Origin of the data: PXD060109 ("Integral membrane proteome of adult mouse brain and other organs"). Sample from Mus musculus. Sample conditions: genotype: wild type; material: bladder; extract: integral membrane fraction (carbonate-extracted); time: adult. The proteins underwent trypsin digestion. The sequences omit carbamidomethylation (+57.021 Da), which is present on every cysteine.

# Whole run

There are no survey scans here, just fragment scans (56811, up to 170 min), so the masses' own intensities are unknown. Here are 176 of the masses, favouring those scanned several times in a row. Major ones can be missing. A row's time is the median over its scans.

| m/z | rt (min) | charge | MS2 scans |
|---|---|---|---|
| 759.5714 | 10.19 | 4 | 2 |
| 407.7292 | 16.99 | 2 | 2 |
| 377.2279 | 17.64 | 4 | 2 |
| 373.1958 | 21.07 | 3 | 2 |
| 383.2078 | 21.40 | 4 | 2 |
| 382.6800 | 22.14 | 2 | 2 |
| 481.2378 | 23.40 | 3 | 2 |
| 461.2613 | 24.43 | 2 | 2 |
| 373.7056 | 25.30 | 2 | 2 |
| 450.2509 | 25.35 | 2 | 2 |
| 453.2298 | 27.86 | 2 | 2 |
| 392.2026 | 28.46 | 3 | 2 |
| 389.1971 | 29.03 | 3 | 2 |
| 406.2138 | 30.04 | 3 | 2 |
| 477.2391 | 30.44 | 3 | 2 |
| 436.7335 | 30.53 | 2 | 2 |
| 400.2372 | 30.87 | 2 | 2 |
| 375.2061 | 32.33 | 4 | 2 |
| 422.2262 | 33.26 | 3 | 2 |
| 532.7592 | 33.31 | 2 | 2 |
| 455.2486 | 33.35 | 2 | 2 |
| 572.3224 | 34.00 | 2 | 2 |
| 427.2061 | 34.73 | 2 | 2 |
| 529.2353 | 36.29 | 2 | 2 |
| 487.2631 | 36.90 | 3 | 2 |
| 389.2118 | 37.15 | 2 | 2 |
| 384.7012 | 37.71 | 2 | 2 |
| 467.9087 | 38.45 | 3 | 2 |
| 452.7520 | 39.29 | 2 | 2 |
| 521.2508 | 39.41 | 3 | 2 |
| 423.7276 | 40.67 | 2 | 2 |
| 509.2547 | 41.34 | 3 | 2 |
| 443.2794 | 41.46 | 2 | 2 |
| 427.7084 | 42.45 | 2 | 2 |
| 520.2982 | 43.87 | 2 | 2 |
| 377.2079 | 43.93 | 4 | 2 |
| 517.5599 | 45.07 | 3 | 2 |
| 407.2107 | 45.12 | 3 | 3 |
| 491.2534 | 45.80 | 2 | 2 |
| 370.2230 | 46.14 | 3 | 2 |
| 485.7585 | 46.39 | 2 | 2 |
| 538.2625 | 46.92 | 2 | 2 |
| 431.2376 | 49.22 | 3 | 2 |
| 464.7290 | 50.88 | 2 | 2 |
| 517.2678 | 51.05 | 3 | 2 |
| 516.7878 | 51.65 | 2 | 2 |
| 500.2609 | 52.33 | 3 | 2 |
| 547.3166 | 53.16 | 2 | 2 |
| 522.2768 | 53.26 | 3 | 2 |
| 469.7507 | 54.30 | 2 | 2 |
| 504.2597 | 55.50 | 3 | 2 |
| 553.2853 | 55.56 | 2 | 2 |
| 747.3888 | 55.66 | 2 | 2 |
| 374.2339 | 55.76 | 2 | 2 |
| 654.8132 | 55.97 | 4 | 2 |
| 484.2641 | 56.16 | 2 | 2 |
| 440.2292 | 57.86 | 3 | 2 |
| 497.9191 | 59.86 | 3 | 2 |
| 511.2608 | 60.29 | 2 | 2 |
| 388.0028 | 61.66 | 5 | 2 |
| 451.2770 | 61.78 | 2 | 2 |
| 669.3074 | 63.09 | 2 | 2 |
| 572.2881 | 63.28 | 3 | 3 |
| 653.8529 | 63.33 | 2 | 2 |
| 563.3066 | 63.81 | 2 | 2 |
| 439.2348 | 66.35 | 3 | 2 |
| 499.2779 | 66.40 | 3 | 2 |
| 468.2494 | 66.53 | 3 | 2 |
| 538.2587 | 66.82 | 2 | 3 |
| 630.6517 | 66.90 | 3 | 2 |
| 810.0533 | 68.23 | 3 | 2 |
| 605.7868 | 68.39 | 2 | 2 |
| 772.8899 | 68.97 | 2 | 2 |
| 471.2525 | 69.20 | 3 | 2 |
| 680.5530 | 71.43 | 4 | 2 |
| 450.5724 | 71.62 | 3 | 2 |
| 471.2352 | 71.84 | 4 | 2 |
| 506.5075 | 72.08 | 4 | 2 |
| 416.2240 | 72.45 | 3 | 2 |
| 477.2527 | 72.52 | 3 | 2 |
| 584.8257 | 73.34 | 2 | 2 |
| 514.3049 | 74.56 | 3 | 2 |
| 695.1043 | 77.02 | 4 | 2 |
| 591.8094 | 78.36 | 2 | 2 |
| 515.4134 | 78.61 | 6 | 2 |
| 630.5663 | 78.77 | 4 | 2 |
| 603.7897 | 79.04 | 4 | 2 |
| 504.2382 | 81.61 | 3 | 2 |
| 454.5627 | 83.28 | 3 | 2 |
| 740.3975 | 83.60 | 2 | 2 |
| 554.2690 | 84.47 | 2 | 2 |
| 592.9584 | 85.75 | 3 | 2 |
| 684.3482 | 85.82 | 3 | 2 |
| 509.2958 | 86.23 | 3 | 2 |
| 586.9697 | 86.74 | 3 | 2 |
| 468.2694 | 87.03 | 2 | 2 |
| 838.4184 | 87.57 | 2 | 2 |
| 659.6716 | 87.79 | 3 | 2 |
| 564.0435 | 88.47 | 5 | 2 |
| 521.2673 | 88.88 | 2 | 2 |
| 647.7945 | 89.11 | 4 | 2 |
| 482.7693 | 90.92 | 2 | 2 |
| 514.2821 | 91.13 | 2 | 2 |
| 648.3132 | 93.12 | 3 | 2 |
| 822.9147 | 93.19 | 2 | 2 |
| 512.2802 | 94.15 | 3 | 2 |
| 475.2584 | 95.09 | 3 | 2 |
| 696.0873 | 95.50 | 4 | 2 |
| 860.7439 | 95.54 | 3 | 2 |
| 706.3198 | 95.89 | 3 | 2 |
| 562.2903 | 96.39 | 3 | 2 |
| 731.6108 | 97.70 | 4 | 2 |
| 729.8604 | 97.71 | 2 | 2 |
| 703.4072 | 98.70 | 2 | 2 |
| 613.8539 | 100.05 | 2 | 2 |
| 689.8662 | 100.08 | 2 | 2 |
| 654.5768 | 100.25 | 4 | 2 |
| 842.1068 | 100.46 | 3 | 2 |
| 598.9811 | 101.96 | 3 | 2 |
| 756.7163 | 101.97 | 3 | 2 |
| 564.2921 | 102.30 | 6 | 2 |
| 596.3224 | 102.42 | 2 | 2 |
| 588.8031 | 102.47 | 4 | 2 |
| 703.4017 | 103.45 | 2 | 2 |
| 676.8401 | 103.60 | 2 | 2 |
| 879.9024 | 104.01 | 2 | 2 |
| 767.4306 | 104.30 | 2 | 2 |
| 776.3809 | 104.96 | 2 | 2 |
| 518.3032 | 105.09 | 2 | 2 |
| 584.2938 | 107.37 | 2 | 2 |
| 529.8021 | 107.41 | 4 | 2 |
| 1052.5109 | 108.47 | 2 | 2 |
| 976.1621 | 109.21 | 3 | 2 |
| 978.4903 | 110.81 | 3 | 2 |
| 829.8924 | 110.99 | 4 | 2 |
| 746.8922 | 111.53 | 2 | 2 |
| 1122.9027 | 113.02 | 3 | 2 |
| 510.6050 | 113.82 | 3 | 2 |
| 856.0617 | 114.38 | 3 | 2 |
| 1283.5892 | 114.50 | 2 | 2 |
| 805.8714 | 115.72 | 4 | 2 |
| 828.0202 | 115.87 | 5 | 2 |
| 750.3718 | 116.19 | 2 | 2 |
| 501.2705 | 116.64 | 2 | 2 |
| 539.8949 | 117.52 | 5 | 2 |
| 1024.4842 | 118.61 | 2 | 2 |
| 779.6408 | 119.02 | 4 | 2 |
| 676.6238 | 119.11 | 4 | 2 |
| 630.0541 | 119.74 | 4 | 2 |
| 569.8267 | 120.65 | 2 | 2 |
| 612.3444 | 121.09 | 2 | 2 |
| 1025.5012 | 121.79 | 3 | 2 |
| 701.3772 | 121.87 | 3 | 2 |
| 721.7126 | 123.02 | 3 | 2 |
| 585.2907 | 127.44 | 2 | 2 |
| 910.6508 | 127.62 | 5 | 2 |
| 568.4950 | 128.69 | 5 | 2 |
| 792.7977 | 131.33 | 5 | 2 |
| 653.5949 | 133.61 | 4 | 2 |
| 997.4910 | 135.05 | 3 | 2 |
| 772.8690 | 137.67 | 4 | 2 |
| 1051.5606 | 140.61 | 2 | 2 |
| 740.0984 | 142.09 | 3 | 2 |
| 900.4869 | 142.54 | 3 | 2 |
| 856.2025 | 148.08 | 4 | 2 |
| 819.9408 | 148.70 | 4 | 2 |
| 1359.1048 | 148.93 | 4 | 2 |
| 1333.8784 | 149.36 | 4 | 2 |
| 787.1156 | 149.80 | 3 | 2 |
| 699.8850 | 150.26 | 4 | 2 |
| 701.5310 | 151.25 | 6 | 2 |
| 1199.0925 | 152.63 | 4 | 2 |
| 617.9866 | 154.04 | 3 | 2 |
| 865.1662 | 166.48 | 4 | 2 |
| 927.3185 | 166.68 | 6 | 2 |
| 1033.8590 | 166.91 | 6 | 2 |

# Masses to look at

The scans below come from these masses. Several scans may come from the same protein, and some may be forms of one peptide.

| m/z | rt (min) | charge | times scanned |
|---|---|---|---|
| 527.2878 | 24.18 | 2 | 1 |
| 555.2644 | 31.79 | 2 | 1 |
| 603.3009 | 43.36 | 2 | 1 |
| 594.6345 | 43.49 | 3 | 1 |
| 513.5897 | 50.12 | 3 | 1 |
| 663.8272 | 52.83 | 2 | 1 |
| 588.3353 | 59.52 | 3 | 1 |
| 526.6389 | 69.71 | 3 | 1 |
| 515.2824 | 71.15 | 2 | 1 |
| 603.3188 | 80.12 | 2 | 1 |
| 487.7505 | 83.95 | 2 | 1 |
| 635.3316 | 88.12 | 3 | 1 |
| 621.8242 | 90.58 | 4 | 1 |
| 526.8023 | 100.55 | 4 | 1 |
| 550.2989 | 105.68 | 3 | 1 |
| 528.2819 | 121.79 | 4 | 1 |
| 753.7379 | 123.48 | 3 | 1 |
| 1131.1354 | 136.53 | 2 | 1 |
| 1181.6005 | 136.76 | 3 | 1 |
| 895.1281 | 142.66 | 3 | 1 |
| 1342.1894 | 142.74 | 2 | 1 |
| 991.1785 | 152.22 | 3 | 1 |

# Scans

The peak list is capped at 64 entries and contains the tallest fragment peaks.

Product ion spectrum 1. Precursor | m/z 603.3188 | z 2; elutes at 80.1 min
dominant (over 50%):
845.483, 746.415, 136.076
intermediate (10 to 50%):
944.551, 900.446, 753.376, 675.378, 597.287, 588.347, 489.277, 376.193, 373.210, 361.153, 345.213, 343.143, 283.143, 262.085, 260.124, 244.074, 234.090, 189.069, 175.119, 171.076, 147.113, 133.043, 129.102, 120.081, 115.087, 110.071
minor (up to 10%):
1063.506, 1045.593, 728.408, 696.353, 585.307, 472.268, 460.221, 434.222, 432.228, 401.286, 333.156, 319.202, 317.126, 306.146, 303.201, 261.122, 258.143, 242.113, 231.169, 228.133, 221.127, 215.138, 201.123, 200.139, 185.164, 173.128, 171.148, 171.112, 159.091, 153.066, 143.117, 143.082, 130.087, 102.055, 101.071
Peak annotations: y1 = 175.119, y4 = 376.193, y5 = 489.277, y6 = 588.347, y7 = 675.378, y8 = 746.415, y9 = 845.483, y10 = 944.551, y11 = 1045.593, b2 = 262.085, b3 = 361.153, b4 = 460.221, y8-H2O = 728.408, b2-H2O = 244.074, b3-H2O = 343.143, a1 = 133.043, a2 = 234.090, a3 = 333.156, a4 = 432.228, int(VA-CO) = 143.117, int(VA) = 171.112, int(TV-CO) = 173.128, int(TV) = 201.123, int(VAS) = 258.143
Putative IDs:
1. CTVVASVLGSGR, probability 0.99
Source protein: NLR family member X1 (Nlrx1, Q3TL44)
Another precursor seems to contribute: AAYFGVYDTAK, 2+, precursor 603.30. Ions: b2 = 143.082, y1 = 147.113, b3 = 306.146, y4 = 434.222, y5 = 597.287, y6 = 696.353, y7 = 753.376, y8 = 900.446, y9 = 1063.506

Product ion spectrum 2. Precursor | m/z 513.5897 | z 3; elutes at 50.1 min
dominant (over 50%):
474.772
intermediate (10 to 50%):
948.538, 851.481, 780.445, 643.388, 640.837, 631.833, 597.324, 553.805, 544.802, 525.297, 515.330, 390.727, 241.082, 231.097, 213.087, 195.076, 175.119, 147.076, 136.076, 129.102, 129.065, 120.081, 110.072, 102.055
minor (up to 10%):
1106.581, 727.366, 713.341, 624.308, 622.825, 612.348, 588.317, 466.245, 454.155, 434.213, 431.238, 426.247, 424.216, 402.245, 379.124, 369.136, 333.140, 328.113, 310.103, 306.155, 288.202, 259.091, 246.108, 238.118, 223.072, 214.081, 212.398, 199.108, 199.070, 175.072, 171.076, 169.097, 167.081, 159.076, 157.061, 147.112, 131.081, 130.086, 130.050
Peak annotations: y1 = 175.119, y2 = 288.202, y3 = 402.245, y4 = 515.330, y5 = 643.388, y6 = 780.445, y6++ = 390.727, y7 = 851.481, y7++ = 426.247, y8 = 948.538, y8++ = 474.772, y9++ = 525.297, y10++ = 553.805, y11++ = 597.324, y12++ = 640.837, b2 = 259.091, y10-H2O++ = 544.802, y11-H2O++ = 588.317, y12-H2O++ = 631.833, b2-H2O = 241.082, b3-H2O = 328.113, a1 = 102.055, a2 = 231.097, int(GT-CO) = 131.081, int(SS-CO) = 147.076, int(SS-H2O) = 157.061, int(GT) = 159.076, int(PA) = 169.097, int(SS) = 175.072, int(TP) = 199.108, int(SGT) = 246.108, int(PAH) = 306.155, int(SSGT) = 333.140, int(PAHQ) = 434.213, imm H = 110.072
Putative IDs:
1. EESSGTPAHQLNLR, probability 0.99
Source protein: Fermitin family homolog 2 (Fermt2, Q8CIB5)

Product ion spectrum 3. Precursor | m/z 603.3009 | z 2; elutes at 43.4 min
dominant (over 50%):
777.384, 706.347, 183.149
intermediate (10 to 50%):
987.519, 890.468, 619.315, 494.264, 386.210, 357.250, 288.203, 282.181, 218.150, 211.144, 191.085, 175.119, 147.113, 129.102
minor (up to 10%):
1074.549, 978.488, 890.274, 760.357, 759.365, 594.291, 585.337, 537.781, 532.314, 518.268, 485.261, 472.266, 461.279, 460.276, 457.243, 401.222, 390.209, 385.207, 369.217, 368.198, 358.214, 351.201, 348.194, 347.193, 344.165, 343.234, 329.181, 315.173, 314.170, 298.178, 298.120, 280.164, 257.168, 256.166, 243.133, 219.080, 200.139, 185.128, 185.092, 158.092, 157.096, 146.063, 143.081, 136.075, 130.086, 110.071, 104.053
Peak annotations: y1 = 175.119, y3 = 390.209, y4 = 518.268, y5 = 619.315, y6 = 706.347, y7 = 777.384, y8 = 890.468, y9 = 987.519, y9++ = 494.264, y10 = 1074.549, y10++ = 537.781, b2 = 219.080, y1-NH3 = 158.092, y7-NH3 = 760.357, y9-H2O++ = 485.261, b3-H2O = 298.120, a2 = 191.085, precursor-H2O++ = 594.291, int(SP-CO) = 157.096, int(PL-CO) = 183.149, int(SP) = 185.092, int(LA) = 185.128, int(PL) = 211.144, int(SPL-H2O) = 280.164, int(PLA) = 282.181, int(SPL) = 298.178, imm M = 104.053
Putative IDs:
1. MSPLASTQSQR, probability 0.99
Source protein: Endonuclease domain-containing 1 protein (Endod1, Q8C522)

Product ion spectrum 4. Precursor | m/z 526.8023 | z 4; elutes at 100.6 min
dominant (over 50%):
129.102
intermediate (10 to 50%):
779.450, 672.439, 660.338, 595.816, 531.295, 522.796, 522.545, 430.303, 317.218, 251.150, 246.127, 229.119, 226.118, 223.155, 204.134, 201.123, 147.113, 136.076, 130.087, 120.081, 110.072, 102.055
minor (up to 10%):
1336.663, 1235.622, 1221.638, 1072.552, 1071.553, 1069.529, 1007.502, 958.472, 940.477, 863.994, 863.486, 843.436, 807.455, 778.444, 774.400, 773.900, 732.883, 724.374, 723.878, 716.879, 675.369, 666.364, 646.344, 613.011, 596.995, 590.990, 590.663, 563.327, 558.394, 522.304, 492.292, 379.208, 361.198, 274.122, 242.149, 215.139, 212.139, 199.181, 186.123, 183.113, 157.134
Peak annotations: y1 = 147.113, y2 = 204.134, y3 = 317.218, y4 = 430.303, y5 = 558.394, y6 = 672.439, y9++ = 522.304, b2 = 251.150, b3 = 379.208, b4 = 492.292, b5 = 563.327, b9++ = 531.295, b10++ = 595.816, b11++ = 660.338, b12++ = 716.879, b13++ = 773.900, y1-H2O = 129.102, y1-NH3 = 130.087, y2-H2O = 186.123, b3-H2O = 361.198, a2 = 223.155, precursor-NH3++++ = 522.545, int(LQ) = 242.149, imm E = 102.055, imm H = 110.072, precursor-NH3++++ M+1 = 522.796, b13++ M+1 = 774.400
Putative IDs:
1. HLQLAIRNDEELNKLLGK, probability 0.99
Source protein: Histone H2A type 2-A (Hist2h2aa1, Q6GSS7) (or a close relative)

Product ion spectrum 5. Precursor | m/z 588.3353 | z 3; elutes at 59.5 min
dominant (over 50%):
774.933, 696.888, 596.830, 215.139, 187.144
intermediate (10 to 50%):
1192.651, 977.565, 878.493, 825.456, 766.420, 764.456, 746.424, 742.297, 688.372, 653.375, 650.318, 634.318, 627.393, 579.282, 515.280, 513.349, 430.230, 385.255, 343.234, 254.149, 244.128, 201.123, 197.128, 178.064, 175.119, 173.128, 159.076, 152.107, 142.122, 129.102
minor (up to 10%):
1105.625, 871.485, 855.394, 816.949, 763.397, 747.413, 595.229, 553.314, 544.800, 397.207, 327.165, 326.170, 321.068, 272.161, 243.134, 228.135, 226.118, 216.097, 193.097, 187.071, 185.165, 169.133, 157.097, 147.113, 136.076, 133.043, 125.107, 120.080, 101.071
Peak annotations: y1 = 175.119, y3 = 385.255, y4 = 513.349, y5 = 627.393, y6 = 764.456, y7 = 878.493, y8 = 977.565, y9 = 1105.625, y9++ = 553.314, y10 = 1192.651, y10++ = 596.830, y11++ = 653.375, y12++ = 696.888, y13++ = 746.424, y14++ = 774.933, y15++ = 825.456, b2 = 215.139, b3 = 272.161, y9-NH3++ = 544.800, y12-NH3++ = 688.372, y14-NH3++ = 766.420, y15-NH3++ = 816.949, b2-H2O = 197.128, b3-H2O = 254.149, a2 = 187.144, int(GV-CO) = 129.102, int(GV) = 157.097, int(TG) = 159.076, int(SI-CO) = 173.128, int(SI) = 201.123, int(SQ) = 216.097, int(GVS-H2O) = 226.118, int(QV) = 228.135, int(GVS) = 244.128, imm Q = 101.071
Putative IDs:
1. LTGVSISQVNHNKPLR, probability 0.99
Source protein: Flotillin-1 (Flot1, O08917)

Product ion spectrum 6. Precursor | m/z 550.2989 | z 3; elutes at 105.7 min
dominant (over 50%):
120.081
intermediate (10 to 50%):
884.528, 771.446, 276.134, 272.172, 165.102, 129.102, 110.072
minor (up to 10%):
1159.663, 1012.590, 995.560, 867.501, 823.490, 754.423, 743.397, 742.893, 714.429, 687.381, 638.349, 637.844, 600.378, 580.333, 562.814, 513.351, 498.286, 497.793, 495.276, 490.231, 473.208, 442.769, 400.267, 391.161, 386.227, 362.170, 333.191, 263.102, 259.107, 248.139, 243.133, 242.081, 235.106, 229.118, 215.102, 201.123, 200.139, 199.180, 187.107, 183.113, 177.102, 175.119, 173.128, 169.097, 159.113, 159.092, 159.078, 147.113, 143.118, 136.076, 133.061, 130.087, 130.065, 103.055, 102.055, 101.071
Peak annotations: y1 = 175.119, y2 = 272.172, y3 = 400.267, y4 = 513.351, y5 = 600.378, y6 = 714.429, y7 = 771.446, y7++ = 386.227, y8 = 884.528, y8++ = 442.769, y9 = 1012.590, y10 = 1159.663, y10++ = 580.333, y11++ = 637.844, y12++ = 687.381, b2 = 276.134, b4 = 490.231, y7-NH3 = 754.423, y8-NH3 = 867.501, y9-NH3 = 995.560, y9-H2O++ = 497.793, y9-NH3++ = 498.286, y13-NH3++ = 742.893, b2-NH3 = 259.107, b4-NH3 = 473.208, a2 = 248.139, int(SL-CO) = 173.128, int(SL-H2O) = 183.113, int(VD-CO) = 187.107, int(SL) = 201.123, int(VD) = 215.102, int(DF-CO) = 235.106, int(DF) = 263.102, int(VDF) = 362.170, int(DFQ) = 391.161, imm Q = 101.071, imm F = 120.081, y11++ M+1 = 638.349, y13-NH3++ M+1 = 743.397
Putative IDs:
1. FQVDFQLGNSLKPR, probability 0.99
Source protein: Galectin-8 (Lgals8, Q9JL15)

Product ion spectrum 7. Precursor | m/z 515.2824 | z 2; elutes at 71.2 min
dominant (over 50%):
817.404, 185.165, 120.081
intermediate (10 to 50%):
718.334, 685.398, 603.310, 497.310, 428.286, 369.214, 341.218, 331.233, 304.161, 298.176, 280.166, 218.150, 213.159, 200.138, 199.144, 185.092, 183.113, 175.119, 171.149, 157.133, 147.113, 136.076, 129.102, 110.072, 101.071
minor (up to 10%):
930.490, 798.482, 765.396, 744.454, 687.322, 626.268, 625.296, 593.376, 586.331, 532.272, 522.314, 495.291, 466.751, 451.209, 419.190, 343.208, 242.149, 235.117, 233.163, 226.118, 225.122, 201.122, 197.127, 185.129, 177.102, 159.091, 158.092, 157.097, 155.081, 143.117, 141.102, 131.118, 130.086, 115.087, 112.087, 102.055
Peak annotations: y1 = 175.119, y2 = 304.161, y3 = 419.190, y4 = 532.272, y5 = 603.310, y6 = 718.334, y7 = 817.404, y8 = 930.490, b2 = 213.159, y1-NH3 = 158.092, a2 = 185.165, imm E = 102.055, imm R-NH3 = 112.087
Putative IDs:
1. VIVDALDER, probability 0.99
Source protein: Tripartite motif-containing protein 29 (Trim29, Q8R2Q0)

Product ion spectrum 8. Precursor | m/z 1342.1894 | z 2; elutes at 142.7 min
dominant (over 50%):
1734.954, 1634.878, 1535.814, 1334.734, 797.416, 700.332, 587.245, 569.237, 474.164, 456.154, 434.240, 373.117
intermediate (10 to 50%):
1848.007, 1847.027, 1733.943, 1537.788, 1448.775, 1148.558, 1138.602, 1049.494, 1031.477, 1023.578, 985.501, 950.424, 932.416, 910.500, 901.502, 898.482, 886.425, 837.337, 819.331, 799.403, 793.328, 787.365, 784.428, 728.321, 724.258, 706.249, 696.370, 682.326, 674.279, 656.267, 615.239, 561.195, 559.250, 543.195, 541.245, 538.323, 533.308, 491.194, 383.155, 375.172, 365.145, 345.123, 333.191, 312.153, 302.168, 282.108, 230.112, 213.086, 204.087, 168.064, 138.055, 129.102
Peak annotations: y2 = 333.191, y3 = 434.240, y4 = 533.308, y5 = 696.370, y6 = 797.416, y7 = 910.500, y8 = 1023.578, y9 = 1138.602, y11 = 1334.734, y12 = 1448.775, y13 = 1535.814, y14 = 1634.878, y15 = 1733.943, y16 = 1847.027, b6 = 724.258, b7 = 837.337, b8 = 950.424, b9 = 1049.494, b10 = 1148.558, y1-H2O = 129.102, b6-H2O = 706.249, b7-H2O = 819.331, b8-H2O = 932.416, b9-H2O = 1031.477, int(PD) = 213.086, int(PVD) = 312.153, int(PDC) = 373.117, int(PDCT) = 474.164, int(PVDIL) = 538.323, int(PDCTI) = 587.245, int(PDCTII) = 700.332, y15 M+1 = 1734.954
Putative IDs:
1. YSPDCTIIVVSNPVDILTYVTWK, probability 0.99
Source protein: L-lactate dehydrogenase B chain (Ldhb, P16125)

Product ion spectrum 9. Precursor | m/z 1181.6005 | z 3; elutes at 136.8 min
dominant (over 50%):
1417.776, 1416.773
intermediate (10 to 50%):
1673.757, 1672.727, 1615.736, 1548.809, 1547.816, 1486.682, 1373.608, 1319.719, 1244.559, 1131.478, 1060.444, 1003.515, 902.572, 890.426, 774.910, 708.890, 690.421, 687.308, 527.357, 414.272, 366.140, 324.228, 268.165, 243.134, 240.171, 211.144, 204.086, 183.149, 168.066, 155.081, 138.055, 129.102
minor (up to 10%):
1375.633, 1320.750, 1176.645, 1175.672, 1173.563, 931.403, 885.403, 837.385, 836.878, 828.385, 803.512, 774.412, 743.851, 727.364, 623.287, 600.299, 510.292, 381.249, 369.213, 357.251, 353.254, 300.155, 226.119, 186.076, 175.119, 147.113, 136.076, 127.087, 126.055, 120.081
Peak annotations: y1 = 147.113, y3 = 357.251, y4 = 414.272, y5 = 527.357, y6 = 690.421, y7 = 803.512, y8 = 902.572, y11 = 1175.672, y13 = 1319.719, y14 = 1416.773, y14++ = 708.890, y15 = 1547.816, y15++ = 774.412, b5 = 600.299, b8 = 931.403, b9 = 1060.444, b10 = 1131.478, b11 = 1244.559, b12 = 1373.608, b12++ = 687.308, b13 = 1486.682, b13++ = 743.851, b14 = 1615.736, b15++ = 836.878, b16++ = 885.403, y1-H2O = 129.102, int(GP-CO) = 127.087, int(GP) = 155.081, int(PL-CO) = 183.149, int(PL) = 211.144, int(LE) = 243.134, int(GPL) = 268.165, int(LEG) = 300.155, int(PLI) = 324.228, int(GPLI) = 381.249, imm Y = 136.076, y15++ M+1 = 774.910, b15++ M+1 = 837.385, y14 M+1 = 1417.776, y15 M+1 = 1548.809
Putative IDs:
1. KLDDQSEDEALELEGPLIMPGSGTDVLYIGPLK, probability 0.99
Source protein: a variant or close relative of Fermitin family homolog 2 (Fermt2, Q8CIB5)

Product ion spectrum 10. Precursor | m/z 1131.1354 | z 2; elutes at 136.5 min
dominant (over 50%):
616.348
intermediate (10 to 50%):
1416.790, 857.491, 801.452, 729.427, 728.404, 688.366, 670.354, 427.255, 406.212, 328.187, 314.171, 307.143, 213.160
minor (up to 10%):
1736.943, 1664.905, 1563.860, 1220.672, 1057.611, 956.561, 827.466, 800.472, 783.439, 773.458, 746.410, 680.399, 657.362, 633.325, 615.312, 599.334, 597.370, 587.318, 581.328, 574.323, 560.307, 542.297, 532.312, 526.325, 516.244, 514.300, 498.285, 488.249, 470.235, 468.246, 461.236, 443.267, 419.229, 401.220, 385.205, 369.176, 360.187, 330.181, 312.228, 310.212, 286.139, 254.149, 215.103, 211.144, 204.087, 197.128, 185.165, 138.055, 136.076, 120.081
Peak annotations: y2 = 307.143, y3 = 406.212, y5 = 616.348, y6 = 729.427, y7 = 800.472, y8 = 857.491, y9 = 956.561, y10 = 1057.611, y11 = 1220.672, y13 = 1416.790, y14 = 1563.860, y15 = 1664.905, b2 = 213.160, b3 = 312.228, b4 = 427.255, b5 = 526.325, y7-NH3 = 783.439, b7-H2O = 680.399, b8-H2O = 827.466, a2 = 185.165, int(PV) = 197.128, int(IP) = 211.144, int(VD) = 215.103, int(DVA) = 286.139, int(PIV) = 310.212, int(VDV) = 314.171, int(LVD) = 328.187, int(VDVA) = 385.205, int(VATF) = 419.229, int(PVYTV) = 560.307, imm F = 120.081, imm Y = 136.076
Putative IDs:
1. VLVDVATFPVYTVGAIPIVCK, probability 0.99
Source protein: Endonuclease domain-containing 1 protein (Endod1, Q8C522)

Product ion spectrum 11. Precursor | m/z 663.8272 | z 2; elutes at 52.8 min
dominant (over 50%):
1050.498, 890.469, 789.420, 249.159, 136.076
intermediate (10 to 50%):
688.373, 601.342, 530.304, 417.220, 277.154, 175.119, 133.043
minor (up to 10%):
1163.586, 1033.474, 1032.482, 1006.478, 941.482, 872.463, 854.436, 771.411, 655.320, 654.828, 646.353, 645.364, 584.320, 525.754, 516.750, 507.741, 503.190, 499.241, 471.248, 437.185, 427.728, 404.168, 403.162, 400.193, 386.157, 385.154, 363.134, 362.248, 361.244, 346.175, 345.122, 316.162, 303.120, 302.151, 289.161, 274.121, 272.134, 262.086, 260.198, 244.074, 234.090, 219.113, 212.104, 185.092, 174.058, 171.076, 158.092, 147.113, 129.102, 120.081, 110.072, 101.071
Peak annotations: y1 = 175.119, y2 = 289.161, y3 = 417.220, y4 = 530.304, y5 = 601.342, y6 = 688.373, y7 = 789.420, y8 = 890.469, y9 = 1050.498, y9++ = 525.754, y10 = 1163.586, b2 = 277.154, b3 = 437.185, y1-NH3 = 158.092, y2-NH3 = 272.134, y3-NH3 = 400.193, y5-NH3 = 584.320, y7-H2O = 771.411, y8-H2O = 872.463, y9-H2O = 1032.482, y9-NH3 = 1033.474, y9-H2O++ = 516.750, a2 = 249.159, precursor-H2O++ = 654.828, precursor-NH3++ = 655.320, int(CT-CO) = 234.090, int(CT-H2O) = 244.074, int(CT) = 262.086, int(IC) = 274.121, int(CTT-H2O) = 345.122, int(CTT) = 363.134, imm Q = 101.071, imm C(cam) = 133.043, imm Y = 136.076
Putative IDs:
1. YICTTSAIQNR, probability 0.99
Source protein: ATP-citrate synthase (Acly, Q91V92)

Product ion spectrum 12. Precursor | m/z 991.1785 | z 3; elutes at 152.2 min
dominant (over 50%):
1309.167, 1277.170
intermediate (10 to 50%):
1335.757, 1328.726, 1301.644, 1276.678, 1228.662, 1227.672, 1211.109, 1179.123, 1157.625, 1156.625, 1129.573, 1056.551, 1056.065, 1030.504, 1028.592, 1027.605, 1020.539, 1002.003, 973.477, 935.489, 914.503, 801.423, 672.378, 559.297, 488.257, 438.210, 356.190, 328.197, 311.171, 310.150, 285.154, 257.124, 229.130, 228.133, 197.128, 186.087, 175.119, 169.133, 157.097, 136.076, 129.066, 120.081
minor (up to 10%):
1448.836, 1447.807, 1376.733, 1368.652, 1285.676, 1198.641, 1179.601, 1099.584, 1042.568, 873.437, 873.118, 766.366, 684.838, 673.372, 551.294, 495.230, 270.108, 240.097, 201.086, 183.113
Peak annotations: y1 = 175.119, y5 = 488.257, y6 = 559.297, y7 = 672.378, y8 = 801.423, y9 = 914.503, y10 = 1027.605, y11 = 1156.625, y12 = 1227.672, y13 = 1328.726, b2 = 157.097, b3 = 228.133, b4 = 285.154, b5 = 356.190, y2-NH3 = 229.130, b13-H2O = 1198.641, a5 = 328.197, int(GAG) = 186.087, int(NAA) = 257.124, imm Y = 136.076, y11 M+1 = 1157.625
Putative IDs:
1. VGAGAPVYM[Oxidation]AAVLEYLTAEILELAGNAAR and a sodium ion in place of a proton (+21.982 Da), position not fixed by the fragments, probability 0.65
2. VGAGAP[Oxidation]VYMAAVLEYLTAEILELAGNAAR and a sodium ion in place of a proton (+21.982 Da), position not fixed by the fragments, probability 0.25
Source protein: Histone H2A type 2-A (Hist2h2aa1, Q6GSS7) (or a close relative)

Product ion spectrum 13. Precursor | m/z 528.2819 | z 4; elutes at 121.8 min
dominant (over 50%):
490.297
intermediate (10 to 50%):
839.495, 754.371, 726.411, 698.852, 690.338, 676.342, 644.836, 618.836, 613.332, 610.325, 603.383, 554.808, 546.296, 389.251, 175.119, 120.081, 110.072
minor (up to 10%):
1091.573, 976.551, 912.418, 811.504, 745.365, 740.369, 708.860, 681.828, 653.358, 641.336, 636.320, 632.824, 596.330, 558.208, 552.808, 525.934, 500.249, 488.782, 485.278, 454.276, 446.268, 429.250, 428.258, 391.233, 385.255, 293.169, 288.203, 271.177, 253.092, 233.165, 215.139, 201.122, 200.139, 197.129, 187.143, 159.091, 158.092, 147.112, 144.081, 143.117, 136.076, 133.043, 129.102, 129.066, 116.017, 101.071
Peak annotations: y1 = 175.119, y2 = 288.203, y3 = 389.251, y4 = 490.297, y5 = 603.383, y10++ = 636.320, b4 = 500.249, b5 = 613.332, b6 = 726.411, b7 = 839.495, b8 = 976.551, b8++ = 488.782, b9 = 1091.573, b9++ = 546.296, b10++ = 610.325, b11++ = 690.338, b12++ = 754.371, y1-NH3 = 158.092, y2-NH3 = 271.177, b11-NH3++ = 681.828, b12-H2O++ = 745.365, a2 = 201.122, a7 = 811.504, int(IT-CO) = 187.143, int(IT-H2O) = 197.129, int(IT) = 215.139, int(HD) = 253.092, imm Q = 101.071, imm H = 110.072, imm C(cam) = 133.043
Putative IDs:
1. DLRDLLLHDQCQITTLR, probability 0.99
Source protein: NLR family member X1 (Nlrx1, Q3TL44)

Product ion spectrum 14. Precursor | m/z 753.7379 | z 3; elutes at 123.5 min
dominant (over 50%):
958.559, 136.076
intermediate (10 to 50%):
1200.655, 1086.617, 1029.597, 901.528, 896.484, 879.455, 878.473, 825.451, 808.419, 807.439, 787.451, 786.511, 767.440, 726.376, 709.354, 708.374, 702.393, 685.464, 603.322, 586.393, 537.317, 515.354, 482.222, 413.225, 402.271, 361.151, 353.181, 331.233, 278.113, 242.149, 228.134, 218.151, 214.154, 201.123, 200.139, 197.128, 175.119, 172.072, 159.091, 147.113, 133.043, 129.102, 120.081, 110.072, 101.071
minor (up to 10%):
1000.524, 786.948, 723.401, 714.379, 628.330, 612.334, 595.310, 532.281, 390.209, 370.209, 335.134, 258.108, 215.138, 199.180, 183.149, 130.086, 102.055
Peak annotations: y1 = 147.113, y2 = 218.151, y3 = 331.233, y4 = 402.271, y5 = 515.354, y6 = 586.393, y7 = 685.464, y8 = 786.511, y9 = 901.528, y10 = 958.559, y11 = 1029.597, y12 = 1086.617, y13 = 1200.655, b2 = 242.149, b3 = 370.209, b5 = 612.334, b6 = 726.376, b7 = 825.451, b8 = 896.484, y1-H2O = 129.102, y1-NH3 = 130.086, y2-H2O = 200.139, y2-NH3 = 201.123, y20-H2O++ = 1000.524, b3-NH3 = 353.181, b4-NH3 = 482.222, b5-NH3 = 595.310, b6-H2O = 708.374, b6-NH3 = 709.354, b7-H2O = 807.439, b7-NH3 = 808.419, b8-H2O = 878.473, b8-NH3 = 879.455, a1 = 101.071, a2 = 214.154, int(NG) = 172.072, int(LN) = 228.134, int(QE) = 258.108, int(YN) = 278.113, int(YNG) = 335.134, imm E = 102.055, imm Y = 136.076
Putative IDs:
1. QLQELNVAYNGAGDTVALALAK, probability 0.99
Source protein: NLR family member X1 (Nlrx1, Q3TL44)

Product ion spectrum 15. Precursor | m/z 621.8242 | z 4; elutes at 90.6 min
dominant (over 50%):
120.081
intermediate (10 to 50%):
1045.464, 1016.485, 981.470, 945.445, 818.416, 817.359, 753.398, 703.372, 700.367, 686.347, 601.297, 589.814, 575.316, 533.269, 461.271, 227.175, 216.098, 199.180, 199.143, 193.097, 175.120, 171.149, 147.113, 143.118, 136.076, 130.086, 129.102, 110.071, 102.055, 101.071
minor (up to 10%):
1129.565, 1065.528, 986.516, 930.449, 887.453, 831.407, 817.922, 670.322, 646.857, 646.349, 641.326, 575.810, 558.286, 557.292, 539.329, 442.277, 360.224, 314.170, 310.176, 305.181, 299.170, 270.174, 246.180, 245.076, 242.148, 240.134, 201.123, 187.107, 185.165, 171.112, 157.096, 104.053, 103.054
Peak annotations: y1 = 147.113, y2 = 246.180, y3 = 360.224, y4 = 461.271, y5 = 575.316, y6 = 703.372, b2 = 157.096, b10 = 1065.528, b10++ = 533.269, b11++ = 589.814, b12++ = 646.349, b14++ = 753.398, b15++ = 817.922, y1-NH3 = 130.086, y5-NH3 = 558.286, y6-NH3 = 686.347, a2 = 129.102, int(GIQ) = 299.170, imm Q = 101.071, imm E = 102.055, imm H = 110.071, imm F = 120.081
Putative IDs:
1. VGIQTDEKGHILVDEFQNTNVK, probability 0.99
Source protein: Glutathione reductase, mitochondrial (Gsr, P47791)

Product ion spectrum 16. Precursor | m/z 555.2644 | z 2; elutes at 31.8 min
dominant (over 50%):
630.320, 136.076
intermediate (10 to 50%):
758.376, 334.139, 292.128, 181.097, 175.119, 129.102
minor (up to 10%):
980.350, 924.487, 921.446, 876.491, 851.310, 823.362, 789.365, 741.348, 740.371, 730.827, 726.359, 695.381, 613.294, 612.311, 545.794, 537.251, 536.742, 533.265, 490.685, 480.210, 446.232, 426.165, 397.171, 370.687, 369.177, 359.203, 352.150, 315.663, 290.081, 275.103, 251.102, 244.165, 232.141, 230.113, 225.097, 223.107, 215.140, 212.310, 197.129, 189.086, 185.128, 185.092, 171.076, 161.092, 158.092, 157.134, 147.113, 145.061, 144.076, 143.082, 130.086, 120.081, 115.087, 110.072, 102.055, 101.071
Peak annotations: y1 = 175.119, y3 = 359.203, y4 = 446.232, y5 = 533.265, y6 = 630.320, y6++ = 315.663, y7 = 758.376, y8 = 921.446, b2 = 189.086, b3 = 352.150, b4 = 480.210, y1-NH3 = 158.092, y6-H2O = 612.311, y6-NH3 = 613.294, y7-H2O = 740.371, y7-NH3 = 741.348, y7-H2O++ = 370.687, b2-H2O = 171.076, b3-H2O = 334.139, a2 = 161.092, int(PS) = 185.092, int(SY-CO) = 223.107, int(SY) = 251.102, int(YQ) = 292.128, int(PSSP) = 369.177, imm Q = 101.071, imm Y = 136.076
Putative IDs:
1. TSYQPSSPSR, probability 0.99
Source protein: Tripartite motif-containing protein 29 (Trim29, Q8R2Q0)

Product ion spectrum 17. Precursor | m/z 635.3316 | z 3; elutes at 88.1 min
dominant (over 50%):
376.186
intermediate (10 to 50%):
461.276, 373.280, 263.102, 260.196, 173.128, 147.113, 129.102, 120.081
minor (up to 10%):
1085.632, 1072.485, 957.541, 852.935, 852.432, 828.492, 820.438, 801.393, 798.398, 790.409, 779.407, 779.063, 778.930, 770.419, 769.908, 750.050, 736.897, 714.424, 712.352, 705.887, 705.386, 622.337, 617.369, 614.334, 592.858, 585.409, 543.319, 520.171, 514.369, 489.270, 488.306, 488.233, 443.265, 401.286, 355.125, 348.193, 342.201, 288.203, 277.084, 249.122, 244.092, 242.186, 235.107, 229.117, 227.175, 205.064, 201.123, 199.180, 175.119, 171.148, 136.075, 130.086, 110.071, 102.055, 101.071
Peak annotations: y1 = 175.119, y2 = 288.203, y3 = 401.286, y4 = 514.369, y5 = 585.409, y7 = 828.492, y8 = 957.541, y9 = 1085.632, y9++ = 543.319, y10++ = 592.858, y14++ = 852.432, b2 = 201.123, y12-H2O++ = 705.386, y12-NH3++ = 705.887, y13-H2O++ = 769.908, y14-CH4SO++ = 820.438, a2 = 173.128, int(M[Oxidation]EQD) = 520.171, imm Q = 101.071, imm E = 102.055, y14++ M+1 = 852.935
Putative IDs:
1. SLM[Oxidation]EQDVKENEALLLR, probability 0.99
Source protein: Fermitin family homolog 2 (Fermt2, Q8CIB5)

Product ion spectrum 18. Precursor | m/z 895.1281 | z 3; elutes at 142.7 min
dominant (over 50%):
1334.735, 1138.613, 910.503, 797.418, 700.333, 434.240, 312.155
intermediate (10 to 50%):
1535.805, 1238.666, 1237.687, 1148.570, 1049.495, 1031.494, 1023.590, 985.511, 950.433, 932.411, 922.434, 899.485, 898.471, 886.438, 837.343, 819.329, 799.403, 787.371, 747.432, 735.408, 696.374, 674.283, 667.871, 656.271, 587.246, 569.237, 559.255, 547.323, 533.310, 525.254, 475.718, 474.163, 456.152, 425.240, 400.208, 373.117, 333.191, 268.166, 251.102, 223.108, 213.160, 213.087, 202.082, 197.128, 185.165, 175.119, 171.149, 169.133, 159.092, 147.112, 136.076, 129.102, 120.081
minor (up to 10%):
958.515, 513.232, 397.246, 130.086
Same neutral mass as scan 8, in a different charge state and at about the same time. The peaks in common include scan 8's y4, y5, y6, y7, y8, y9, y11 and y13.
Peak annotations: y1 = 147.112, y2 = 333.191, y3 = 434.240, y4 = 533.310, y5 = 696.374, y6 = 797.418, y7 = 910.503, y8 = 1023.590, y9 = 1138.613, y10 = 1237.687, y11 = 1334.735, y11++ = 667.871, y13 = 1535.805, b2 = 251.102, b7 = 837.343, b8 = 950.433, b9 = 1049.495, b10 = 1148.570, y1-H2O = 129.102, y1-NH3 = 130.086, b7-H2O = 819.329, b8-H2O = 932.411, b9-H2O = 1031.494, a2 = 223.108, a8 = 922.434, int(PV-CO) = 169.133, int(IV-CO) = 185.165, int(PV) = 197.128, int(SN) = 202.082, int(PD) = 213.087, int(IV) = 213.160, int(PVD) = 312.155, int(PDC) = 373.117, int(PVDI) = 425.240, int(PDCT) = 474.163, int(PDCTI) = 587.246, int(PDCTII) = 700.333, imm Y = 136.076, imm W = 159.092
Putative IDs:
1. YSPDCTIIVVSNPVDILTYVTWK, probability 0.99
Source protein: L-lactate dehydrogenase B chain (Ldhb, P16125)

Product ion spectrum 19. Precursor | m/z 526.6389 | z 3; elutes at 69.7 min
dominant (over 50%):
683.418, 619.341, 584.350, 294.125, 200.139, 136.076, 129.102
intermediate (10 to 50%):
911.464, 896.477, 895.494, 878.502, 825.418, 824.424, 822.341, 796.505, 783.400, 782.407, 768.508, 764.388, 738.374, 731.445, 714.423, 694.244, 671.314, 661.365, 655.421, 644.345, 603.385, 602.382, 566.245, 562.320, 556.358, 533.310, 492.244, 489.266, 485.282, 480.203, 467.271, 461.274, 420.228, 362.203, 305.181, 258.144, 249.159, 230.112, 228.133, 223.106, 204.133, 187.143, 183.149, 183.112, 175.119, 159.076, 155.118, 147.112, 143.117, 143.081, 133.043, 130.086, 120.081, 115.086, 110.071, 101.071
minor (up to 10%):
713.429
Peak annotations: y1 = 147.112, y2 = 204.133, y3 = 305.181, y4 = 362.203, y5 = 461.274, y6 = 562.320, y7 = 619.341, y8 = 782.407, y9 = 895.494, b4 = 485.282, b5 = 584.350, b6 = 683.418, b7 = 796.505, y1-H2O = 129.102, y1-NH3 = 130.086, y8-H2O = 764.388, y10-NH3++ = 489.266, b2-NH3++ = 120.081, b4-H2O = 467.271, a5 = 556.358, a6 = 655.421, a7 = 768.508, int(GTV) = 258.144, imm Q = 101.071, imm Y = 136.076
Putative IDs:
1. RVQTVVLYGTVGTGK, probability 0.99
Source protein: NLR family member X1 (Nlrx1, Q3TL44)
Another precursor seems to contribute: TGAVYLCPLTAHKDDCER, 4+, precursor 527.25. Ions: b2 = 159.076, y1 = 175.119, b3 = 230.112, b5 = 492.244, y5 = 694.244, y6 = 822.341

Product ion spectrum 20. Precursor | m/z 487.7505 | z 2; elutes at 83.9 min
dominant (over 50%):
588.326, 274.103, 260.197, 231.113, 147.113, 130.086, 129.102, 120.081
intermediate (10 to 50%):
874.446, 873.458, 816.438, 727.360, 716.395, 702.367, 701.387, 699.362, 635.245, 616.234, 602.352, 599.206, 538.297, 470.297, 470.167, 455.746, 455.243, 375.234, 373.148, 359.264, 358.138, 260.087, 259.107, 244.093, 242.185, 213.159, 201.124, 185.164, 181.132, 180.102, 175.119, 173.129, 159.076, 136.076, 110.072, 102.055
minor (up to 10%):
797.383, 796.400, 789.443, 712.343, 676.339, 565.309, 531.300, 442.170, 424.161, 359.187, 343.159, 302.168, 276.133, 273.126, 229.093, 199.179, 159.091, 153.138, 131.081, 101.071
Peak annotations: y1 = 147.113, y2 = 260.197, y3 = 359.264, y5 = 602.352, y6 = 716.395, b2 = 259.107, b3 = 373.148, b5 = 616.234, y1-H2O = 129.102, y1-NH3 = 130.086, y2-H2O = 242.185, y4-H2O = 470.297, y6-NH3 = 699.362, b4-NH3 = 470.167, b5-NH3 = 599.206, a2 = 231.113, int(NEV) = 343.159, int(NNE) = 358.138, imm Q = 101.071, imm E = 102.055, imm F = 120.081
Putative IDs:
1. [Gln->pyro-Glu]-QFNNEVLK, probability 0.99
Source protein: Golgi-associated plant pathogenesis-related protein 1 (Glipr2, Q9CYL5)

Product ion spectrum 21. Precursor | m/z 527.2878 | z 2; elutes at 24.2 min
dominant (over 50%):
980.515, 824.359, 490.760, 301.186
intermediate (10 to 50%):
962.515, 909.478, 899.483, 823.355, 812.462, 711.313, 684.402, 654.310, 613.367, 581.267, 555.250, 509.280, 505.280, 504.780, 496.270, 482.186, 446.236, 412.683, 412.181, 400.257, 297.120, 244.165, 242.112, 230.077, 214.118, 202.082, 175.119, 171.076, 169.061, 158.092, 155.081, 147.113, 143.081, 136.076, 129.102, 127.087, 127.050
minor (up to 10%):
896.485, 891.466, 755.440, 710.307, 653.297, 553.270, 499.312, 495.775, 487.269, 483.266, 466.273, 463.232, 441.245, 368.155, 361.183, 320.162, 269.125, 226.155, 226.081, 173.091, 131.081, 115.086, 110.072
Peak annotations: none made
Putative IDs: not identified

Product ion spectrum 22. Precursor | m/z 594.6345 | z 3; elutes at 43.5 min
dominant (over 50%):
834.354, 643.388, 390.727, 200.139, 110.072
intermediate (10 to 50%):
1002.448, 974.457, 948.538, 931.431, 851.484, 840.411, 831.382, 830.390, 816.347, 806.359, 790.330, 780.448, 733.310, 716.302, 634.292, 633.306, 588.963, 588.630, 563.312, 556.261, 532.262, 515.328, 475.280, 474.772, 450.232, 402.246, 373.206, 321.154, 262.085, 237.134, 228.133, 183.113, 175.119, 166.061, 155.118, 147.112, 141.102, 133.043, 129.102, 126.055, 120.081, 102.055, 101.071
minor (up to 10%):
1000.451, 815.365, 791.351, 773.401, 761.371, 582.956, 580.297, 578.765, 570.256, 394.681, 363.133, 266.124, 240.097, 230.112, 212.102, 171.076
Compared with scan 2, this peptide measures about 243.13 Da heavier. Recurring here: that scan's y3, y4, y5, y6, y6++, y7, y8 and y8++.
Peak annotations: y1 = 175.119, y3 = 402.246, y4 = 515.328, y5 = 643.388, y6 = 780.448, y6++ = 390.727, y7 = 851.484, y8 = 948.538, y8++ = 474.772, b7 = 733.310, b8 = 834.354, b10 = 1002.448, b11++ = 570.256, b12++ = 634.292, y14-NH3++ = 761.371, b8-H2O = 816.347, a8 = 806.359, a10 = 974.457, precursor-H2O+++ = 588.630, precursor-NH3+++ = 588.963, int(LN-CO) = 200.139, int(LN) = 228.133, int(HQ) = 266.124, imm Q = 101.071, imm E = 102.055, imm H = 110.072
Putative IDs:
1. SREESSGTPAHQLNLR, probability 0.99
Source protein: Fermitin family homolog 2 (Fermt2, Q8CIB5)

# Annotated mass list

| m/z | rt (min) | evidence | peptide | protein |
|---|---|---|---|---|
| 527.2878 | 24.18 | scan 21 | unknown | - |
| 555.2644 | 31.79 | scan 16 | TSYQPSSPSR | Trim29 |
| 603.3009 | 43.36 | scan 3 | MSPLASTQSQR | Endod1 |
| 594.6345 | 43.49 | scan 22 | SREESSGTPAHQLNLR | Fermt2 |
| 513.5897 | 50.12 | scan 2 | EESSGTPAHQLNLR | Fermt2 |
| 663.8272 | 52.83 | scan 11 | YICTTSAIQNR | Acly |
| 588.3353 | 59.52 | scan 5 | LTGVSISQVNHNKPLR | Flot1 |
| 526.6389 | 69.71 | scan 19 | RVQTVVLYGTVGTGK | Nlrx1 |
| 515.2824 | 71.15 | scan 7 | VIVDALDER | Trim29 |
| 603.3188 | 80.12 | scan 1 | CTVVASVLGSGR | Nlrx1 |
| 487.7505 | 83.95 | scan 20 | [Gln->pyro-Glu]-QFNNEVLK | Glipr2 |
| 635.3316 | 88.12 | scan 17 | SLM[Oxidation]EQDVKENEALLLR | Fermt2 |
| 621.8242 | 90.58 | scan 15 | VGIQTDEKGHILVDEFQNTNVK | Gsr |
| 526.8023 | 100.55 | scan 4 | HLQLAIRNDEELNKLLGK | Hist2h2aa1 (or a close relative) |
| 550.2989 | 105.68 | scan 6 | FQVDFQLGNSLKPR | Lgals8 |
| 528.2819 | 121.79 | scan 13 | DLRDLLLHDQCQITTLR | Nlrx1 |
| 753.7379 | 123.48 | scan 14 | QLQELNVAYNGAGDTVALALAK | Nlrx1 |
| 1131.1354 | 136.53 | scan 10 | VLVDVATFPVYTVGAIPIVCK | Endod1 |
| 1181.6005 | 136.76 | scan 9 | KLDDQSEDEALELEGPLIMPGSGTDVLYIGPLK | a variant or close relative of Fermt2 |
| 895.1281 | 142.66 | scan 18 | YSPDCTIIVVSNPVDILTYVTWK | Ldhb |
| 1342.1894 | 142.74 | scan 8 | YSPDCTIIVVSNPVDILTYVTWK | Ldhb |
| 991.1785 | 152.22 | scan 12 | VGAGAPVYM[Oxidation]AAVLEYLTAEILELAGNAAR, carrying a sodium ion in place of a proton (+21.982 Da) at an undetermined site (site uncertain) | Hist2h2aa1 (or a close relative) |

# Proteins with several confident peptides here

- Scans 1, 13, 14 and 19: 4 peptides of NLR family member X1 (Nlrx1, Q3TL44). These scans cover residues 158-172, 713-724, 769-785 and 836-857 of its 975 residues.
- Scans 2, 9, 17 and 22: 4 peptides of Fermitin family homolog 2 (Fermt2, Q8CIB5) or of its close relatives.
- Scans 3 and 10: 2 peptides of Endonuclease domain-containing 1 protein (Endod1, Q8C522). These scans cover residues 302-312 and 434-454 of its 501 residues.
- Scans 4 and 12: 2 peptides of Histone H2A type 2-A (Hist2h2aa1, Q6GSS7). These scans cover residues 44-72 and 83-100 of its 130 residues. Each could also come from a close relative.
- Scans 7 and 16: 2 peptides of Tripartite motif-containing protein 29 (Trim29, Q8R2Q0). These scans cover residues 345-353 and 483-492 of its 587 residues.